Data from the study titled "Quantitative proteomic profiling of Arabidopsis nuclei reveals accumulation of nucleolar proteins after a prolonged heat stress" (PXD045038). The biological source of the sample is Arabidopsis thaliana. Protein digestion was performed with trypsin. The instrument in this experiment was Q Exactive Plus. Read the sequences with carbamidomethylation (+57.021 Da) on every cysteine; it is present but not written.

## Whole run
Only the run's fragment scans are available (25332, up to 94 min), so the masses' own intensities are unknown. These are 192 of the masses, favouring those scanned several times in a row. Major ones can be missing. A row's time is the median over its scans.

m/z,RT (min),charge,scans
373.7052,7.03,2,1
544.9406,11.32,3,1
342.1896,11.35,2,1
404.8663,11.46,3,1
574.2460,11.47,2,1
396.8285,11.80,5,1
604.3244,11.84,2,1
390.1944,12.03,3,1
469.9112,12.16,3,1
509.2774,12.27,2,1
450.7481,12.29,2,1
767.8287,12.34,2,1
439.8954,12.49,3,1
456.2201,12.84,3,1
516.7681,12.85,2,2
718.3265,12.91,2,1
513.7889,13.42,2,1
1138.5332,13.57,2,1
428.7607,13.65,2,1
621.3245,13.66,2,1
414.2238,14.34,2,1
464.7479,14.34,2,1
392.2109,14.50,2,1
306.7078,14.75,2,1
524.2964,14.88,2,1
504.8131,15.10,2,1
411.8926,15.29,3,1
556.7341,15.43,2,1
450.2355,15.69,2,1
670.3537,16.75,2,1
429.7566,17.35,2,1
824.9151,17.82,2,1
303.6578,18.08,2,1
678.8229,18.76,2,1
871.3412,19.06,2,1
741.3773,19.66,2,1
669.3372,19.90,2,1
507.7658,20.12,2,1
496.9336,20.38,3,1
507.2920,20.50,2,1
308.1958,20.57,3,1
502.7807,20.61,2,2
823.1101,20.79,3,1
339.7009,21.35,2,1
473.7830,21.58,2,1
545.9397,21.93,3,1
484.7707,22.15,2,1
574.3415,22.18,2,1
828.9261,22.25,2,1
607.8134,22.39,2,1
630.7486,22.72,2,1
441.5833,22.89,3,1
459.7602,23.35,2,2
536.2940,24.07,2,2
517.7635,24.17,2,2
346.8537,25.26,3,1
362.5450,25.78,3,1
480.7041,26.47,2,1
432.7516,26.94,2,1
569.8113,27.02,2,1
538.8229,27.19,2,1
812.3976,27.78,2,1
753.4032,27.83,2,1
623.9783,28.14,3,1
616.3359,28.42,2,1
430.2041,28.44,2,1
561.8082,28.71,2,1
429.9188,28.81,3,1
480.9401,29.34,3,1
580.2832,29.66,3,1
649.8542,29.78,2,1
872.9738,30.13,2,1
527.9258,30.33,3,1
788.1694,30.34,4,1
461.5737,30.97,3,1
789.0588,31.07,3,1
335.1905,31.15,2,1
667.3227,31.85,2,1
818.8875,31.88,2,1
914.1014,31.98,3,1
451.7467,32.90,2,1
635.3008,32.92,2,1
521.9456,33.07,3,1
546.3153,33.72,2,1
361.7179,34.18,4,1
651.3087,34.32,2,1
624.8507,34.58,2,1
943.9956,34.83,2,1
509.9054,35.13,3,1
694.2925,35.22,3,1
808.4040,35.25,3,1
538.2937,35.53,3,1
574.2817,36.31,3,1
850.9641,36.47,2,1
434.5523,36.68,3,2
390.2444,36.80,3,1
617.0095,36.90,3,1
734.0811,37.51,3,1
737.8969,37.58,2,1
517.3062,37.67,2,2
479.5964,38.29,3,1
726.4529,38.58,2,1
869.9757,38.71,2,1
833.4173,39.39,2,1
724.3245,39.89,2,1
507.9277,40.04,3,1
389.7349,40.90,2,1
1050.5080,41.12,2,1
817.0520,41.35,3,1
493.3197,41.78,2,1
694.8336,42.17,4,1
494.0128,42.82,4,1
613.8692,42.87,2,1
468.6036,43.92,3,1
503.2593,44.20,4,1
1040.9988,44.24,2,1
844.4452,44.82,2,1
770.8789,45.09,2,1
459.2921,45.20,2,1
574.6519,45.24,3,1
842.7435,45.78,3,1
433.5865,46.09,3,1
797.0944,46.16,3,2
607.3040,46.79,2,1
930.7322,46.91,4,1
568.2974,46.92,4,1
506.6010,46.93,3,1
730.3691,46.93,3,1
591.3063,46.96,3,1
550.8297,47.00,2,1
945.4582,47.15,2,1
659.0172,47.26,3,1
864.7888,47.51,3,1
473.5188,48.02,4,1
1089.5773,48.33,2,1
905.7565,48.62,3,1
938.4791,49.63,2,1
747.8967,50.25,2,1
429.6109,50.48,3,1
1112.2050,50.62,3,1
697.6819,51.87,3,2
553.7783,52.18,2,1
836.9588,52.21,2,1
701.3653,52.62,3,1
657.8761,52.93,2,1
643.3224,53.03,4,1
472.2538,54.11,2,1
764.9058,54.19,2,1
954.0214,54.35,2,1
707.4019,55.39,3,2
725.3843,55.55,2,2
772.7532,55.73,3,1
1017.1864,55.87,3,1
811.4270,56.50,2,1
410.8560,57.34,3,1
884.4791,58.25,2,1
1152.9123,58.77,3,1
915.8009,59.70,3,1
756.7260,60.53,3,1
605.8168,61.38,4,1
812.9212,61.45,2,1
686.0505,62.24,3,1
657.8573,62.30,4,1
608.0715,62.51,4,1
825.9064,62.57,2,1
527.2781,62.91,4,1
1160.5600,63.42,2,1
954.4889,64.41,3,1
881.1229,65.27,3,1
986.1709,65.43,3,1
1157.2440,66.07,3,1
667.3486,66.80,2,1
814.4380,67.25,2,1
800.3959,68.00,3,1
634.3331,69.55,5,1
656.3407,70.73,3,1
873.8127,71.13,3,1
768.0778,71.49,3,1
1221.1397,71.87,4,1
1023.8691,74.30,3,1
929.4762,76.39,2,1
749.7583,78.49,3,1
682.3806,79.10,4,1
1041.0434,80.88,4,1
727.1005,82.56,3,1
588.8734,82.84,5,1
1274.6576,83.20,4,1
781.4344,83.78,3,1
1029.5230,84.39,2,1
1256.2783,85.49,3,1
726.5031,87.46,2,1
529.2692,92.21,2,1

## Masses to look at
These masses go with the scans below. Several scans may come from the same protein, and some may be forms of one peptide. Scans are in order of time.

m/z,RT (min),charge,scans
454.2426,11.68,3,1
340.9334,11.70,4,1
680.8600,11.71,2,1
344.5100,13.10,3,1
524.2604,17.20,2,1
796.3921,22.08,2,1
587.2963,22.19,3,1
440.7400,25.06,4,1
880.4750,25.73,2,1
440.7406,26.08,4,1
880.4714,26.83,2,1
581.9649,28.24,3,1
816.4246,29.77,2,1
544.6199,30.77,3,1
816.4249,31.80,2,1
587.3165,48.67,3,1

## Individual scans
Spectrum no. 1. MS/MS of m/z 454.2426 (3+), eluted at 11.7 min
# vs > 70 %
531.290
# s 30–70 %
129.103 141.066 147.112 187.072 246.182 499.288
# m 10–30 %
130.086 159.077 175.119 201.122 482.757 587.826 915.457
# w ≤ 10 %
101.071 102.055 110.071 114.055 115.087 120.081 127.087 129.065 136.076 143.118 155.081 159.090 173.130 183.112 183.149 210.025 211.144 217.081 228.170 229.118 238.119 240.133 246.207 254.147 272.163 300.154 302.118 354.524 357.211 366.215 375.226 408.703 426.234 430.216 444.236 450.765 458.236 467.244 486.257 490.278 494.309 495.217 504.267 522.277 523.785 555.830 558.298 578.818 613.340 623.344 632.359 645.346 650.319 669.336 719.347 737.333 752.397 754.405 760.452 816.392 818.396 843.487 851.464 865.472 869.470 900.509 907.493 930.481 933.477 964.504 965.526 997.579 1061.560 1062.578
Candidate: ADLPGM(+15.99)KKEEVK
Certainty: 99%
Competing matches: none close
From: 17.8 kDa class I heat shock protein (HSP17.8, Q9LNW0) (or a close relative)
Fragment ions:
102.055	imm E
127.087	internal-PG-CO
129.103	y1-H2O
130.086	y1-NH3
147.112	y1
155.081	internal-PG
159.077	a2
183.149	internal-LP-CO
187.072	b2
201.122	internal-DL-CO
211.144	internal-LP
228.170	y2-H2O
229.118	internal-DL
246.182	y2
272.163	a3
300.154	b3
302.118	internal-PGM(+15.99)
354.524	y9(3+)
357.211	y3-H2O
375.226	y3
482.757	y8(2+)
486.257	y4-H2O
499.288	y9-CH4SO(2+)
504.267	y4
522.277	y9-H2O(2+)
531.290	y9(2+)
555.830	y10-CH4SO(2+)
578.818	y10-H2O(2+)
587.826	y10(2+)
613.340	y11-CH4SO(2+)
632.359	y5
645.346	y11(2+)
760.452	y6
843.487	y7-CH4SO
900.509	y8-CH4SO
907.493	y7
964.504	y8
1061.560	y9

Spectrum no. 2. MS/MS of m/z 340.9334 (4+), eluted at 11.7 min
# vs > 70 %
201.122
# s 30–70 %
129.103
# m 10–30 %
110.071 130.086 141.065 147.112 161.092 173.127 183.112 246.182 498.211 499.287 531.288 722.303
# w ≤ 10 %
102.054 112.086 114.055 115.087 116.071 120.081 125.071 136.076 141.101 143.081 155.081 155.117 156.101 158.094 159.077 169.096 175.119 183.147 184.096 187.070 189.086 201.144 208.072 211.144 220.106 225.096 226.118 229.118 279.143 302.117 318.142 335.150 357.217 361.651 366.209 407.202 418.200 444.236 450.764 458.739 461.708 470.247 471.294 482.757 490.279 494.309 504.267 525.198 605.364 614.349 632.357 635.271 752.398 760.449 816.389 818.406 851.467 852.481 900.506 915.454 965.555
Same neutral mass as scan 1, in a different charge state and at about the same time. The peaks in common include that scan's b2, y1, y2, y4, y5, y6, y8(2+) and y9(2+).
Candidate: ADLPGM(+15.99)KKEEVK
Certainty: 99%
Competing matches: none close
From: 17.8 kDa class I heat shock protein (HSP17.8, Q9LNW0) (or a close relative)
Fragment ions:
102.054	imm E
129.103	y1-H2O
130.086	y1-NH3
147.112	y1
159.077	a2
187.070	b2
246.182	y2
357.217	y3-H2O
482.757	y8(2+)
499.287	y9-CH4SO(2+)
504.267	y4
531.288	y9(2+)
614.349	y5-H2O
632.357	y5
760.449	y6
900.506	y8-CH4SO

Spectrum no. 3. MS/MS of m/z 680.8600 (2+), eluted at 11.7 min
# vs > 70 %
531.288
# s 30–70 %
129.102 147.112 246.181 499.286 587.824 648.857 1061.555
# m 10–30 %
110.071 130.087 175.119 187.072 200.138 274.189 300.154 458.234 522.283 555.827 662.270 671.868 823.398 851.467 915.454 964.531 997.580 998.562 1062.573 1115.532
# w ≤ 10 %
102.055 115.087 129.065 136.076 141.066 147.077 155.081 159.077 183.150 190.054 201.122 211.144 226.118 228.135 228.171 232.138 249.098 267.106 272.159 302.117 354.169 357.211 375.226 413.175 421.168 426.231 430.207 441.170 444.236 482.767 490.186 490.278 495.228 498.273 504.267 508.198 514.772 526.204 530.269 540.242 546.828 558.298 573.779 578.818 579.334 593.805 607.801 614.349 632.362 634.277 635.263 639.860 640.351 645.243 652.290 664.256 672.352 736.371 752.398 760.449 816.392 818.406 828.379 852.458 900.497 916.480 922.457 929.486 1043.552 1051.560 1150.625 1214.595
The same neutral mass as scan 1, at another charge and at about the same time. Shared peaks include scan 1's y3, y4, y5, y6, y8(2+), y9, y9(2+) and y10(2+).
Candidate: ADLPGM(+15.99)KKEEVK
Certainty: 99%
Competing matches: none close
From: 17.8 kDa class I heat shock protein (HSP17.8, Q9LNW0) (or a close relative)
Fragment ions:
102.055	imm E
129.102	y1-H2O
130.087	y1-NH3
147.112	y1
155.081	internal-PG
159.077	a2
183.150	internal-LP-CO
187.072	b2
211.144	internal-LP
228.171	y2-H2O
246.181	y2
272.159	a3
300.154	b3
302.117	internal-PGM(+15.99)
357.211	y3-H2O
375.226	y3
430.207	internal-PGM(+15.99)K
482.767	y8(2+)
499.286	y9-CH4SO(2+)
504.267	y4
522.283	y9-H2O(2+)
531.288	y9(2+)
555.827	y10-CH4SO(2+)
578.818	y10-H2O(2+)
587.824	y10(2+)
607.801	b11(2+)
614.349	y5-H2O
632.362	y5
648.857	prec-CH4SO(2+)
671.868	prec-H2O(2+)
672.352	prec-NH3(2+)
760.449	y6
964.531	y8
1043.552	y9-H2O
1061.555	y9
1115.532	b10
1214.595	b11

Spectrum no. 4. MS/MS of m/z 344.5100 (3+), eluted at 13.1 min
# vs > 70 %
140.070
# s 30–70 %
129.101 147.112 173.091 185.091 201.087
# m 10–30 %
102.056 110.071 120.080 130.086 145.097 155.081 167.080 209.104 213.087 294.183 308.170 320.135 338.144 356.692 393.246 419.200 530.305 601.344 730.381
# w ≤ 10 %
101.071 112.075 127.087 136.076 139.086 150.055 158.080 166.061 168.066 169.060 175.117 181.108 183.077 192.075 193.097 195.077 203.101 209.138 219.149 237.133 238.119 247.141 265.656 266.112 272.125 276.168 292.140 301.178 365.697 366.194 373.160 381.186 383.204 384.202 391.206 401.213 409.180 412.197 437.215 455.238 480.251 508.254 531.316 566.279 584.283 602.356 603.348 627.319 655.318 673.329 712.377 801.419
Candidate: ETAEAHVFK
Certainty: 99%
Competing matches: none close
From: 17.8 kDa class I heat shock protein (HSP17.8, Q9LNW0) (or a close relative)
Fragment ions:
102.056	a1
110.071	imm H
120.080	imm F
129.101	y1-H2O
130.086	y1-NH3
147.112	y1
203.101	a2
213.087	b2-H2O
265.656	y4(2+)
272.125	internal-AEA
276.168	y2-H2O
294.183	y2
301.178	y5(2+)
308.170	internal-AHV
320.135	b6(2+)
338.144	internal-EAH
356.692	y6-H2O(2+)
365.697	y6(2+)
384.202	internal-HVF
393.246	y3
401.213	y7(2+)
409.180	internal-AEAH
437.215	internal-EAHV
455.238	internal-AHVF
530.305	y4
601.344	y5
712.377	y6-H2O
730.381	y6
801.419	y7

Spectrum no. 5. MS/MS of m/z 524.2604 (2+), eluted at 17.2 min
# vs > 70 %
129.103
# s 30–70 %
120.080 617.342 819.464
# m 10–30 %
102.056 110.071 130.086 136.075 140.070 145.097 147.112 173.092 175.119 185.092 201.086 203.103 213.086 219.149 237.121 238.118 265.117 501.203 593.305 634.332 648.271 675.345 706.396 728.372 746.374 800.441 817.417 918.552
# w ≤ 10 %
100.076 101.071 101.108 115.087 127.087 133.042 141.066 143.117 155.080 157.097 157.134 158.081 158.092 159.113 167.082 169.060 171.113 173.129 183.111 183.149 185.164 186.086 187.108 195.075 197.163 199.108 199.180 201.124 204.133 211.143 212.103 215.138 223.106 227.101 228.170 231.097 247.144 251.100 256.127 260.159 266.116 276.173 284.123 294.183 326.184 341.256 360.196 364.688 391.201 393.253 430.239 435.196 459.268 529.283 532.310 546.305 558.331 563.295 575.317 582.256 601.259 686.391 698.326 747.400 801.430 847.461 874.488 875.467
Relative to scan 4, this peptide measures about 16.00 Da heavier. Shared peaks include that scan's y1, y2 and y3. Moved by the same mass: that scan's y4 to 546.305, y5 to 617.342, y6 to 746.374, y7 to 817.417.
Candidate: ETAEAH(+15.99)VFK
Certainty: 90%
Competing matches: none close
From: 17.8 kDa class I heat shock protein (HSP17.8, Q9LNW0) (or a close relative)
Fragment ions:
101.108	imm K
102.056	a1
110.071	imm H
120.080	imm F
129.103	y1-H2O
130.086	y1-NH3
147.112	y1
203.103	a2
213.086	b2-H2O
231.097	b2
276.173	y2-H2O
284.123	b3-H2O
294.183	y2
364.688	y6-H2O(2+)
393.253	y3
529.283	y4-NH3
546.305	y4
617.342	y5
728.372	y6-H2O
746.374	y6
817.417	y7

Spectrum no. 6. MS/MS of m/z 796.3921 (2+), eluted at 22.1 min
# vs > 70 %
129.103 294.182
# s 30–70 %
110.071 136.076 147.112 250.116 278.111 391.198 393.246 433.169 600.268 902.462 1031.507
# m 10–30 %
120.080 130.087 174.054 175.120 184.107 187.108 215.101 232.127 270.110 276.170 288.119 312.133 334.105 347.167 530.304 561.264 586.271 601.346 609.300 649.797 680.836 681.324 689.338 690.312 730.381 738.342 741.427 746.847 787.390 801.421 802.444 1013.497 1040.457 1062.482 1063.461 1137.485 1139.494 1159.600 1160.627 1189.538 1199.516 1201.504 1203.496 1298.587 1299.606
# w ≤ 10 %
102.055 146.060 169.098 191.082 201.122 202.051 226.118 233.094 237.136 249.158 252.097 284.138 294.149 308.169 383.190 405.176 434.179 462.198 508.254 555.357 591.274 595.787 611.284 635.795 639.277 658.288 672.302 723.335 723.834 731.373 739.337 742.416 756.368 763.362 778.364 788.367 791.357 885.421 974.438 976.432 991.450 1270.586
Against scan 4, the neutral mass is about 560.26 Da heavier. Shared peaks include scan 4's y1, y2, y3, y4, y5, y6 and y7. Moved by the same mass, divided by the ion's charge: scan 4's b6(2+) to 600.268 (b10(2+) here).
Candidate: VDW(+31.99)KETAEAHVFK
Certainty: 90%
Competing matches: none close
From: 17.8 kDa class I heat shock protein (HSP17.8, Q9LNW0) (or a close relative)
Fragment ions:
102.055	imm E
110.071	imm H
120.080	imm F
129.103	y1-H2O
130.087	y1-NH3
147.112	y1
187.108	a2
215.101	b2
276.170	y2-H2O
294.182	y2
308.169	internal-AHV
347.167	internal-W(+31.99)K
393.246	y3
405.176	a3
433.169	b3
462.198	internal-DW(+31.99)K
530.304	y4
561.264	b4
600.268	b10(2+)
601.346	y5
649.797	b11(2+)
672.302	b5-H2O
680.836	y11-NH3(2+)
689.338	y11(2+)
690.312	b5
723.335	b12(2+)
723.834	b12(2+) 13C
730.381	y6
738.342	y12-NH3(2+)
746.847	y12(2+)
763.362	a6
787.390	prec-H2O(2+)
791.357	b6
801.421	y7
902.462	y8
991.450	b8
1013.497	y9-H2O
1031.507	y9
1062.482	b9
1159.600	y10
1199.516	b10
1298.587	b11

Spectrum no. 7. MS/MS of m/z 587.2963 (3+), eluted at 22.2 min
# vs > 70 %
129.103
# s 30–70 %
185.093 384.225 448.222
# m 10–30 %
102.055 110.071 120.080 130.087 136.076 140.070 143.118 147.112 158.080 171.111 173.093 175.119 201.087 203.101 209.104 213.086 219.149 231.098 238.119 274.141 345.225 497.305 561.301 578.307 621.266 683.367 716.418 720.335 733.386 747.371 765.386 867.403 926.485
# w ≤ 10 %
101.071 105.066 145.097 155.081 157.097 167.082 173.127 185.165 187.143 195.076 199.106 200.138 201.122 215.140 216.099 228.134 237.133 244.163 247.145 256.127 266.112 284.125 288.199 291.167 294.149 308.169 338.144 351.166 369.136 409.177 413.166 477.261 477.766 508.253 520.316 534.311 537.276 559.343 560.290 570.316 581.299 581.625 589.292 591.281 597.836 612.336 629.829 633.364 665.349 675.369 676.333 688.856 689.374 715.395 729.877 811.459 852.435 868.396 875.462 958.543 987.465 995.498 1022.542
Relative to scan 4, this peptide measures about 728.36 Da heavier. Shared peaks include scan 4's y1. Shifted by that mass, divided by the ion's charge: that scan's y2 to 1022.542 (y9 here), y4(2+) to 629.829 (y11(2+) here), y5(2+) to 665.349 (y12(2+) here), y6(2+) to 729.877 (y13(2+) here), y7(2+) to 765.386 (y14(2+) here).
Candidate: ETAEAHVFKADLPGM(+15.99)K
Certainty: 99%
Competing matches: none close
From: 17.8 kDa class I heat shock protein (HSP17.8, Q9LNW0) (or a close relative)
Fragment ions:
102.055	a1
110.071	imm H
120.080	imm F
129.103	y1-H2O
130.087	y1-NH3
147.112	y1
203.101	a2
213.086	b2-H2O
216.099	y4-NH3(2+)
231.098	b2
274.141	a3
284.125	b3-H2O
294.149	y2
308.169	internal-AHV
338.144	internal-EAH
351.166	y3
384.225	y4-CH4SO
413.166	b4-H2O
448.222	y4
497.305	y5-CH4SO
561.301	y5
581.299	prec-H2O(3+)
581.625	prec-NH3(3+)
591.281	b11-H2O(2+)
597.836	y11-CH4SO(2+)
612.336	y6-CH4SO
621.266	b6-H2O
629.829	y11(2+)
665.349	y12(2+)
676.333	y6
683.367	y7-CH4SO
720.335	b7-H2O
729.877	y13(2+)
747.371	y7
765.386	y14(2+)
867.403	b8-H2O
875.462	y8
995.498	b9-H2O
1022.542	y9

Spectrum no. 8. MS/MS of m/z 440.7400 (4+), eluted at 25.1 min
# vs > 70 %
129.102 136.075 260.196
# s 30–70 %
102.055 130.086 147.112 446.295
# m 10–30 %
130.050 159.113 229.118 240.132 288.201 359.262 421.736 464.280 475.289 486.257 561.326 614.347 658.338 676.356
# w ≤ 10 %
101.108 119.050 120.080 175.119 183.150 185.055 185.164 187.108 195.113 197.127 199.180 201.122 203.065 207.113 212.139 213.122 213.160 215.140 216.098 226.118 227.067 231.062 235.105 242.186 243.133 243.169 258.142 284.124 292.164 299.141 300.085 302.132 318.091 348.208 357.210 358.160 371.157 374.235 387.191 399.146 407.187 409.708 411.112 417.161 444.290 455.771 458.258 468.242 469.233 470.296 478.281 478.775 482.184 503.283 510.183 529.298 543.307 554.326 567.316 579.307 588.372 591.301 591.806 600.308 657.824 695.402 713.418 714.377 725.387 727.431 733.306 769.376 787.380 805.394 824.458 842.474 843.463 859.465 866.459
Candidate: KEEVKVEIEDDSVLK
Certainty: 99%
Competing matches: none close
From: 17.8 kDa class I heat shock protein (HSP17.8, Q9LNW0) (or a close relative)
Fragment ions:
101.108	a1
102.055	imm E
129.102	y1-H2O
130.086	y1-NH3
147.112	y1
159.113	internal-SV-CO
185.055	internal-DS-H2O
185.164	internal-VL-CO
187.108	internal-SV
201.122	internal-EV-CO
203.065	internal-DS
213.160	internal-VL
215.140	y4-NH3(2+)
229.118	internal-EV
231.062	internal-DD
240.132	b2-H2O
242.186	y2-H2O
243.133	internal-EI
243.169	y2-NH3
258.142	b2
260.196	y2
284.124	internal-DSV-H2O
300.085	internal-DDS-H2O
302.132	internal-DSV
318.091	internal-DDS
348.208	b6-H2O(2+)
357.210	b6(2+)
358.160	internal-EEV
359.262	y3
387.191	b3
417.161	internal-DDSV
421.736	b7(2+)
446.295	y4
458.258	a4
468.242	b4-H2O
469.233	b4-NH3
470.296	internal-KVEI
478.281	b8(2+)
486.257	b4
543.307	y5-H2O
561.326	y5
591.301	b10-H2O(2+)
591.806	b10-NH3(2+)
600.308	b10(2+)
614.347	b5
657.824	b11(2+)
658.338	y6-H2O
676.356	y6
695.402	b6-H2O
713.418	b6
787.380	y7-H2O
805.394	y7
824.458	b7-H2O
842.474	b7

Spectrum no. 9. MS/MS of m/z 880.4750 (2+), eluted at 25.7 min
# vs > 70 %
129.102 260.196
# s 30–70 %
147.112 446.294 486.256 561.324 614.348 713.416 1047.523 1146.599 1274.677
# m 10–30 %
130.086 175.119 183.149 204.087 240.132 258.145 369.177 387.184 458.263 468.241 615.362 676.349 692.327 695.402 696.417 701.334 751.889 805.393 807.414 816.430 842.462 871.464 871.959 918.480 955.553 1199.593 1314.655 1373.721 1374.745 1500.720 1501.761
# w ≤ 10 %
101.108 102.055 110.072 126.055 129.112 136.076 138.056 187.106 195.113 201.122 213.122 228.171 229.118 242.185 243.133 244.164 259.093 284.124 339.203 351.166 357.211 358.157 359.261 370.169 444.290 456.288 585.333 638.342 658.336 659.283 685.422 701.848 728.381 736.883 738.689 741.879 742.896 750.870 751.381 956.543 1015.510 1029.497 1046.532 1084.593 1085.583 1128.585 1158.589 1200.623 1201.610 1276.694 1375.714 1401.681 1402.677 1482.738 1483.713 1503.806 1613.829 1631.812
The same neutral mass as scan 8, in a different charge state. The peaks in common include scan 8's b7, y1, y2, y3, y4, y5, y6 and y7.
Candidate: KEEVKVEIEDDSVLK
Certainty: 99%
Competing matches: none close
From: 17.8 kDa class I heat shock protein (HSP17.8, Q9LNW0) (or a close relative)
Fragment ions:
101.108	a1
102.055	imm E
129.102	y1-H2O
130.086	y1-NH3
147.112	y1
187.106	internal-SV
201.122	internal-EV-CO
228.171	internal-VK
229.118	internal-EV
240.132	b2-H2O
242.185	y2-H2O
243.133	internal-EI
258.145	b2
259.093	internal-EE
260.196	y2
339.203	internal-EVK-H2O
357.211	internal-EVK
358.157	internal-EEV
359.261	y3
369.177	b3-H2O
387.184	b3
446.294	y4
458.263	a4
468.241	b4-H2O
486.256	b4
561.324	y5
614.348	b5
658.336	y6-H2O
676.349	y6
685.422	a6
692.327	b12-H2O(2+)
695.402	b6-H2O
701.334	b12(2+)
713.416	b6
741.879	b13-H2O(2+)
742.896	y13-H2O(2+)
750.870	b13(2+)
751.889	y13(2+)
805.393	y7
807.414	b14(2+)
816.430	y14(2+)
842.462	b7
871.464	prec-H2O(2+)
871.959	prec-NH3(2+)
918.480	y8
955.553	b8
1029.497	y9-H2O
1047.523	y9
1084.593	b9
1128.585	y10-H2O
1146.599	y10
1199.593	b10
1274.677	y11
1314.655	b11
1401.681	b12
1482.738	b13-H2O
1483.713	b13-NH3
1500.720	b13
1613.829	b14
1631.812	y14

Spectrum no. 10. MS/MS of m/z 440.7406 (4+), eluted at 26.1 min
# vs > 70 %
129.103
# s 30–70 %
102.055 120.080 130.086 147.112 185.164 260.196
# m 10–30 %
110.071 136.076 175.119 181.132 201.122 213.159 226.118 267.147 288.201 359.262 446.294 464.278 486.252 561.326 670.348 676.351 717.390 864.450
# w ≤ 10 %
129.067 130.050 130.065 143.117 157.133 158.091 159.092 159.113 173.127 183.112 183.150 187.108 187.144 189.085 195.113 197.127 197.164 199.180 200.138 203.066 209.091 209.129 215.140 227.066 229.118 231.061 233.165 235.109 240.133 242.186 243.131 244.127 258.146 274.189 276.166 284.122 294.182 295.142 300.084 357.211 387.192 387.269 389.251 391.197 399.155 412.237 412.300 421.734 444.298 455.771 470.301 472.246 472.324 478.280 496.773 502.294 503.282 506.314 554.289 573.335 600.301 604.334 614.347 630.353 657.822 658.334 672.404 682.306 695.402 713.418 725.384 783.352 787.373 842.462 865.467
The same neutral mass as scan 9, at another charge and at about the same time. Shared peaks include that scan's b6, b7, y1, y2, y3, y4, y5 and y6.
Candidate: KEEVKVEIEDDSVLK
Certainty: 99%
Competing matches: none close
From: 17.8 kDa class I heat shock protein (HSP17.8, Q9LNW0) (or a close relative)
Fragment ions:
102.055	imm E
129.103	y1-H2O
130.086	y1-NH3
147.112	y1
215.140	y4-NH3(2+)
240.133	b2-H2O
242.186	y2-H2O
258.146	b2
260.196	y2
357.211	b6(2+)
359.262	y3
387.192	b3
421.734	b7(2+)
446.294	y4
478.280	b8(2+)
486.252	b4
561.326	y5
600.301	b10(2+)
614.347	b5
657.822	b11(2+)
658.334	y6-H2O
676.351	y6
695.402	b6-H2O
713.418	b6
787.373	y7-H2O
842.462	b7

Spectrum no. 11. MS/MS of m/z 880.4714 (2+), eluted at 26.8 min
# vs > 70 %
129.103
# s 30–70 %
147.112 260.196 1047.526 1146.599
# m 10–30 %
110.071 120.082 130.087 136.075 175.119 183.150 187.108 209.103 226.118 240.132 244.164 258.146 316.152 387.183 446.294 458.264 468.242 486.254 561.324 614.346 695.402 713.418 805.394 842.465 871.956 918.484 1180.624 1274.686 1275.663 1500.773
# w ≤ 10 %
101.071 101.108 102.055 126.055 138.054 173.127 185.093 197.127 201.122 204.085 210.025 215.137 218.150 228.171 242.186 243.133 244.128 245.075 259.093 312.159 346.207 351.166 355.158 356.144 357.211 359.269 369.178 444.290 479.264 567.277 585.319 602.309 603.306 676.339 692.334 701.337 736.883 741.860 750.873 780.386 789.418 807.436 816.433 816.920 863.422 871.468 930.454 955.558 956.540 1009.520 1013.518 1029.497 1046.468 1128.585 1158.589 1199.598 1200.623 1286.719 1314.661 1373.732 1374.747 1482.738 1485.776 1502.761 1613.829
The same neutral mass as scan 8, in a different charge state, but 2 min later. Shared peaks include that scan's b6, b7, y1, y2, y3, y4, y5 and y7.
Candidate: KEEVKVEIEDDSVLK
Certainty: 99%
Competing matches: none close
From: 17.8 kDa class I heat shock protein (HSP17.8, Q9LNW0) (or a close relative)
Fragment ions:
101.108	a1
102.055	imm E
129.103	y1-H2O
130.087	y1-NH3
147.112	y1
187.108	internal-SV
215.137	internal-EI-CO
228.171	internal-VK
240.132	b2-H2O
242.186	y2-H2O
243.133	internal-EI
245.075	internal-ED
258.146	b2
259.093	internal-EE
260.196	y2
357.211	internal-EVK
359.269	y3
369.178	b3-H2O
387.183	b3
446.294	y4
458.264	a4
468.242	b4-H2O
486.254	b4
561.324	y5
614.346	b5
676.339	y6
692.334	b12-H2O(2+)
695.402	b6-H2O
701.337	b12(2+)
713.418	b6
741.860	b13-H2O(2+)
750.873	b13(2+)
805.394	y7
816.433	y14(2+)
842.465	b7
871.468	prec-H2O(2+)
871.956	prec-NH3(2+)
918.484	y8
955.558	b8
1029.497	y9-H2O
1047.526	y9
1128.585	y10-H2O
1146.599	y10
1199.598	b10
1274.686	y11
1314.661	b11
1373.732	y12
1482.738	b13-H2O
1485.776	y13-NH3
1613.829	b14

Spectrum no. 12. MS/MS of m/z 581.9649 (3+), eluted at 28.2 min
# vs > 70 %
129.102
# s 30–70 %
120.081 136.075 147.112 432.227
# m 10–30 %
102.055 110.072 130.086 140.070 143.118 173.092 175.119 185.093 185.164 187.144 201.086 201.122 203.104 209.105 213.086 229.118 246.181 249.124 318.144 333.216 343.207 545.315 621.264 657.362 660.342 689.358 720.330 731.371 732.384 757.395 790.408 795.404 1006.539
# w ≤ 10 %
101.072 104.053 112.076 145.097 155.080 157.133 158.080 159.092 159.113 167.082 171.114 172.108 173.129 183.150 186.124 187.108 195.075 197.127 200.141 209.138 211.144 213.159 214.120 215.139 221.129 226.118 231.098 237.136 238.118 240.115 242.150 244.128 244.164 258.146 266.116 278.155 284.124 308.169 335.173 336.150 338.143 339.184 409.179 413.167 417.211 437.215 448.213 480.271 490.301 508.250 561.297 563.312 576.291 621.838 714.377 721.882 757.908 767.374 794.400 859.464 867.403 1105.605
Relative to scan 7, the neutral mass is about 15.99 Da lighter. Shared peaks include that scan's b2 and y1. Shifted by that mass: scan 7's y2 to 278.155, y3 to 335.173, y4 to 432.227, y5 to 545.315, y6 to 660.342.
Candidate: ETAEAHVFKADLPGMK
Certainty: 99%
Competing matches: none close
From: 17.8 kDa class I heat shock protein (HSP17.8, Q9LNW0) (or a close relative)
Fragment ions:
102.055	a1
104.053	imm M
110.072	imm H
120.081	imm F
129.102	y1-H2O
130.086	y1-NH3
147.112	y1
203.104	a2
213.086	b2-H2O
231.098	b2
278.155	y2
284.124	b3-H2O
318.144	y3-NH3
335.173	y3
338.143	internal-EAH
413.167	b4-H2O
432.227	y4
437.215	internal-EAHV
545.315	y5
576.291	prec-NH3(3+)
621.264	b6-H2O
621.838	y11(2+)
657.362	y12(2+)
660.342	y6
720.330	b7-H2O
721.882	y13(2+)
731.371	y7
757.395	y14(2+)
859.464	y8
867.403	b8-H2O
1006.539	y9
1105.605	y10

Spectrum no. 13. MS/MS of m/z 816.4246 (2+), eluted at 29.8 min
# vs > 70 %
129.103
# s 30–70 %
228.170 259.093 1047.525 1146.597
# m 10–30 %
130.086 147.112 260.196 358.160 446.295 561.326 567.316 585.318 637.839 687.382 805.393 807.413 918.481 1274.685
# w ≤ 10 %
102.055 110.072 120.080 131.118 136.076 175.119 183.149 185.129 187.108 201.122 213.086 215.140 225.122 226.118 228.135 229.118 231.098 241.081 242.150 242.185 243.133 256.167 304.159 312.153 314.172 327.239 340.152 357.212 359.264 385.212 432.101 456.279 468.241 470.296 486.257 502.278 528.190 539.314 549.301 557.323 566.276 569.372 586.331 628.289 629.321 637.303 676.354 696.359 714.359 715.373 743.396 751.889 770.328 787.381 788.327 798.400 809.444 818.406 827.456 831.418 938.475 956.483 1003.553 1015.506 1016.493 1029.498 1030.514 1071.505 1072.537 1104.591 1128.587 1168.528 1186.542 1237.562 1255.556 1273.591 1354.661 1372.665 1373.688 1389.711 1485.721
Relative to scan 11, this peptide measures about 128.09 Da lighter. The peaks in common include scan 11's y4, y5, y6, y7, y8, y9, y10 and y11. Shifted by that mass: scan 11's b3 to 259.093 (b2 here), b4 to 358.160 (b3 here), b5 to 486.257 (b4 here), b6 to 585.318 (b5 here), b7 to 714.359 (b6 here).
Candidate: EEVKVEIEDDSVLK
Certainty: 99%
Competing matches: none close
From: 17.8 kDa class I heat shock protein (HSP17.8, Q9LNW0) (or a close relative)
Fragment ions:
102.055	a1
129.103	y1-H2O
130.086	y1-NH3
147.112	y1
187.108	internal-SV
201.122	internal-EV-CO
215.140	internal-EI-CO
225.122	internal-EI-H2O
228.170	internal-VK
229.118	internal-EV
231.098	a2
241.081	b2-H2O
242.185	y2-H2O
243.133	internal-EI
259.093	b2
260.196	y2
327.239	internal-VKV
340.152	b3-H2O
357.212	internal-EVK
358.160	b3
359.264	y3
446.295	y4
456.279	internal-EVKV
468.241	b4-H2O
470.296	internal-KVEI
486.257	b4
561.326	y5
567.316	b5-H2O
585.318	b5
628.289	b11-H2O(2+)
629.321	y11-NH3(2+)
637.303	b11(2+)
637.839	y11(2+)
676.354	y6
687.382	y12(2+)
696.359	b6-H2O
714.359	b6
743.396	y13-NH3(2+)
751.889	y13(2+)
787.381	y7-H2O
805.393	y7
807.413	prec-H2O(2+)
809.444	b7-H2O
827.456	b7
918.481	y8
938.475	b8-H2O
956.483	b8
1029.498	y9-H2O
1030.514	y9-NH3
1047.525	y9
1071.505	b9
1128.587	y10-H2O
1146.597	y10
1168.528	b10-H2O
1186.542	b10
1255.556	b11-H2O
1273.591	b11
1274.685	y11
1354.661	b12-H2O
1372.665	b12
1485.721	b13

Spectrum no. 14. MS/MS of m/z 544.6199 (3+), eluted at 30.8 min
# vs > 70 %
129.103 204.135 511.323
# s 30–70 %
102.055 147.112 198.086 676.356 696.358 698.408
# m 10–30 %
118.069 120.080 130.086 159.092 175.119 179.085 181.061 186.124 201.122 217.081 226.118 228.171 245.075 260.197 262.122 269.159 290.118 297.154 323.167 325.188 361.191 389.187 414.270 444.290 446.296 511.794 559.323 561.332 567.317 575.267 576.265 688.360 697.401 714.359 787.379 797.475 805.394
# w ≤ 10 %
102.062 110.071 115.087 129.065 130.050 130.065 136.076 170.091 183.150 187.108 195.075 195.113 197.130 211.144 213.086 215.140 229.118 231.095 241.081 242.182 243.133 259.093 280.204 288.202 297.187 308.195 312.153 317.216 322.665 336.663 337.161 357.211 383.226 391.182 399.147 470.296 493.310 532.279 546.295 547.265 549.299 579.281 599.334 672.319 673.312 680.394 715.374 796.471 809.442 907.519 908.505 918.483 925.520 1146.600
The same neutral mass as scan 13, in a different charge state. The peaks in common include scan 13's y1, y2, y4, y5, y6, y7, y8 and y10.
Candidate: EEVKVEIEDDSVLK
Certainty: 99%
Competing matches: none close
From: 17.8 kDa class I heat shock protein (HSP17.8, Q9LNW0) (or a close relative)
Fragment ions:
102.055	a1
129.103	y1-H2O
130.086	y1-NH3
147.112	y1
215.140	y4-NH3(2+)
231.095	a2
241.081	b2-H2O
259.093	b2
260.197	y2
357.211	internal-EVK
446.296	y4
470.296	internal-KVEI
561.332	y5
567.317	b5-H2O
676.356	y6
696.358	b6-H2O
714.359	b6
787.379	y7-H2O
805.394	y7
809.442	b7-H2O
918.483	y8
1146.600	y10

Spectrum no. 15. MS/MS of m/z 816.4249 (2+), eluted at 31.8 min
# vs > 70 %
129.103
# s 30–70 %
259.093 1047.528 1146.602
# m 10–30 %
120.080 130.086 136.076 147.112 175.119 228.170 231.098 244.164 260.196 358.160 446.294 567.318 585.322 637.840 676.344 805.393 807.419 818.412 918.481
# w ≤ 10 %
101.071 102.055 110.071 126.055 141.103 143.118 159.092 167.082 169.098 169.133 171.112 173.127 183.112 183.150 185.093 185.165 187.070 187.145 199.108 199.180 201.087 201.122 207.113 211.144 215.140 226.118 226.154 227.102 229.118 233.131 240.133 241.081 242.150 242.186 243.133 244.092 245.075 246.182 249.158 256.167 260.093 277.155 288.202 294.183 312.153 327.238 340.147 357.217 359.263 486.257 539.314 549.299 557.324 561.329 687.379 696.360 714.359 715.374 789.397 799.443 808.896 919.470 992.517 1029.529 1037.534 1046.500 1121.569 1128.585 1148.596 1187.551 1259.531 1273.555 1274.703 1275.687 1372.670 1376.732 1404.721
The same precursor as scan 13, but 2 min later. The peaks in common include scan 13's y6, y7, y8, y9, y10, y11, y11(2+) and y12(2+).
Candidate: EEVKVEIEDDSVLK
Certainty: 99%
Competing matches: none close
From: 17.8 kDa class I heat shock protein (HSP17.8, Q9LNW0) (or a close relative)
Fragment ions:
102.055	a1
129.103	y1-H2O
130.086	y1-NH3
147.112	y1
201.122	internal-EV-CO
215.140	internal-EI-CO
228.170	internal-VK
229.118	internal-EV
231.098	a2
241.081	b2-H2O
242.186	y2-H2O
243.133	internal-EI
245.075	internal-ED
259.093	b2
260.196	y2
327.238	internal-VKV
340.147	b3-H2O
358.160	b3
359.263	y3
446.294	y4
486.257	b4
561.329	y5
567.318	b5-H2O
585.322	b5
637.840	y11(2+)
676.344	y6
687.379	y12(2+)
696.360	b6-H2O
714.359	b6
805.393	y7
807.419	prec-H2O(2+)
918.481	y8
1029.529	y9-H2O
1047.528	y9
1128.585	y10-H2O
1146.602	y10
1273.555	b11
1274.703	y11
1372.670	b12

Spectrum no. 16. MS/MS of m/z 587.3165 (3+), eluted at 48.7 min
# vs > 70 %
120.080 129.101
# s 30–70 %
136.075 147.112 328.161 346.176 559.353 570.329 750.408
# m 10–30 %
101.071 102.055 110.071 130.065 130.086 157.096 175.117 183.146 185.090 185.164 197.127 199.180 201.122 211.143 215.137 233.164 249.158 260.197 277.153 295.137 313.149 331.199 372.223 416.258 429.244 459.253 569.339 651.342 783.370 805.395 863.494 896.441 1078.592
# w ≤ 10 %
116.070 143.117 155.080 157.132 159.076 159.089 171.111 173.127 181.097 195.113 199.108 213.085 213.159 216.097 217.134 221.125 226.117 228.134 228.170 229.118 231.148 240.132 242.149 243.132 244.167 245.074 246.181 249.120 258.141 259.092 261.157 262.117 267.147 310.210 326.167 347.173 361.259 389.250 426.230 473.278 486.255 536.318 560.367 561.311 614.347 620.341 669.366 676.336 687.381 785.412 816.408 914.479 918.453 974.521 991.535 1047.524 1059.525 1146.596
Same neutral mass as scan 11, at another charge, but 22 min later. The peaks in common include that scan's b2, b4, b5, y1, y2, y7, y9 and y10.
Candidate: KEEVKVEIEDDSVLK
Certainty: 90%
Competing matches: none close
From: 17.8 kDa class I heat shock protein (HSP17.8, Q9LNW0) (or a close relative)
Fragment ions:
102.055	imm E
129.101	y1-H2O
130.086	y1-NH3
147.112	y1
185.090	b3-H2O(2+)
215.137	y4-NH3(2+)
240.132	b2-H2O
258.141	b2
260.197	y2
486.255	b4
614.347	b5
687.381	y12(2+)
805.395	y7
816.408	y14(2+)
1047.524	y9
1146.596	y10

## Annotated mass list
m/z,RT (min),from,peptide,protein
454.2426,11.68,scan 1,ADLPGM(+15.99)KKEEVK,HSP17.8 (or a close relative)
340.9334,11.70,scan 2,ADLPGM(+15.99)KKEEVK,HSP17.8 (or a close relative)
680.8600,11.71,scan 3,ADLPGM(+15.99)KKEEVK,HSP17.8 (or a close relative)
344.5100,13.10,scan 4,ETAEAHVFK,HSP17.8 (or a close relative)
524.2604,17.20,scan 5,ETAEAH(+15.99)VFK,HSP17.8 (or a close relative)
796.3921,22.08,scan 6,VDW(+31.99)KETAEAHVFK,HSP17.8 (or a close relative)
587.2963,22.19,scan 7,ETAEAHVFKADLPGM(+15.99)K,HSP17.8 (or a close relative)
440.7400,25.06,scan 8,KEEVKVEIEDDSVLK,HSP17.8 (or a close relative)
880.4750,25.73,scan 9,KEEVKVEIEDDSVLK,HSP17.8 (or a close relative)
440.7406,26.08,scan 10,KEEVKVEIEDDSVLK,HSP17.8 (or a close relative)
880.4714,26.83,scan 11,KEEVKVEIEDDSVLK,HSP17.8 (or a close relative)
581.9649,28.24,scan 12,ETAEAHVFKADLPGMK,HSP17.8 (or a close relative)
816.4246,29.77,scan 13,EEVKVEIEDDSVLK,HSP17.8 (or a close relative)
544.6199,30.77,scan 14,EEVKVEIEDDSVLK,HSP17.8 (or a close relative)
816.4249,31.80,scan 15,EEVKVEIEDDSVLK,HSP17.8 (or a close relative)
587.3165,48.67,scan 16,KEEVKVEIEDDSVLK,HSP17.8 (or a close relative)

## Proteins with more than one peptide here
- Scans 1, 2, 3, 4, 5, 6, 7, 8, 9, 10, 11, 12, 13, 14, 15 and 16: 6 peptides of 17.8 kDa class I heat shock protein (HSP17.8, Q9LNW0). These scans cover residues 50-84 of its 157 residues. Each could also come from a close relative.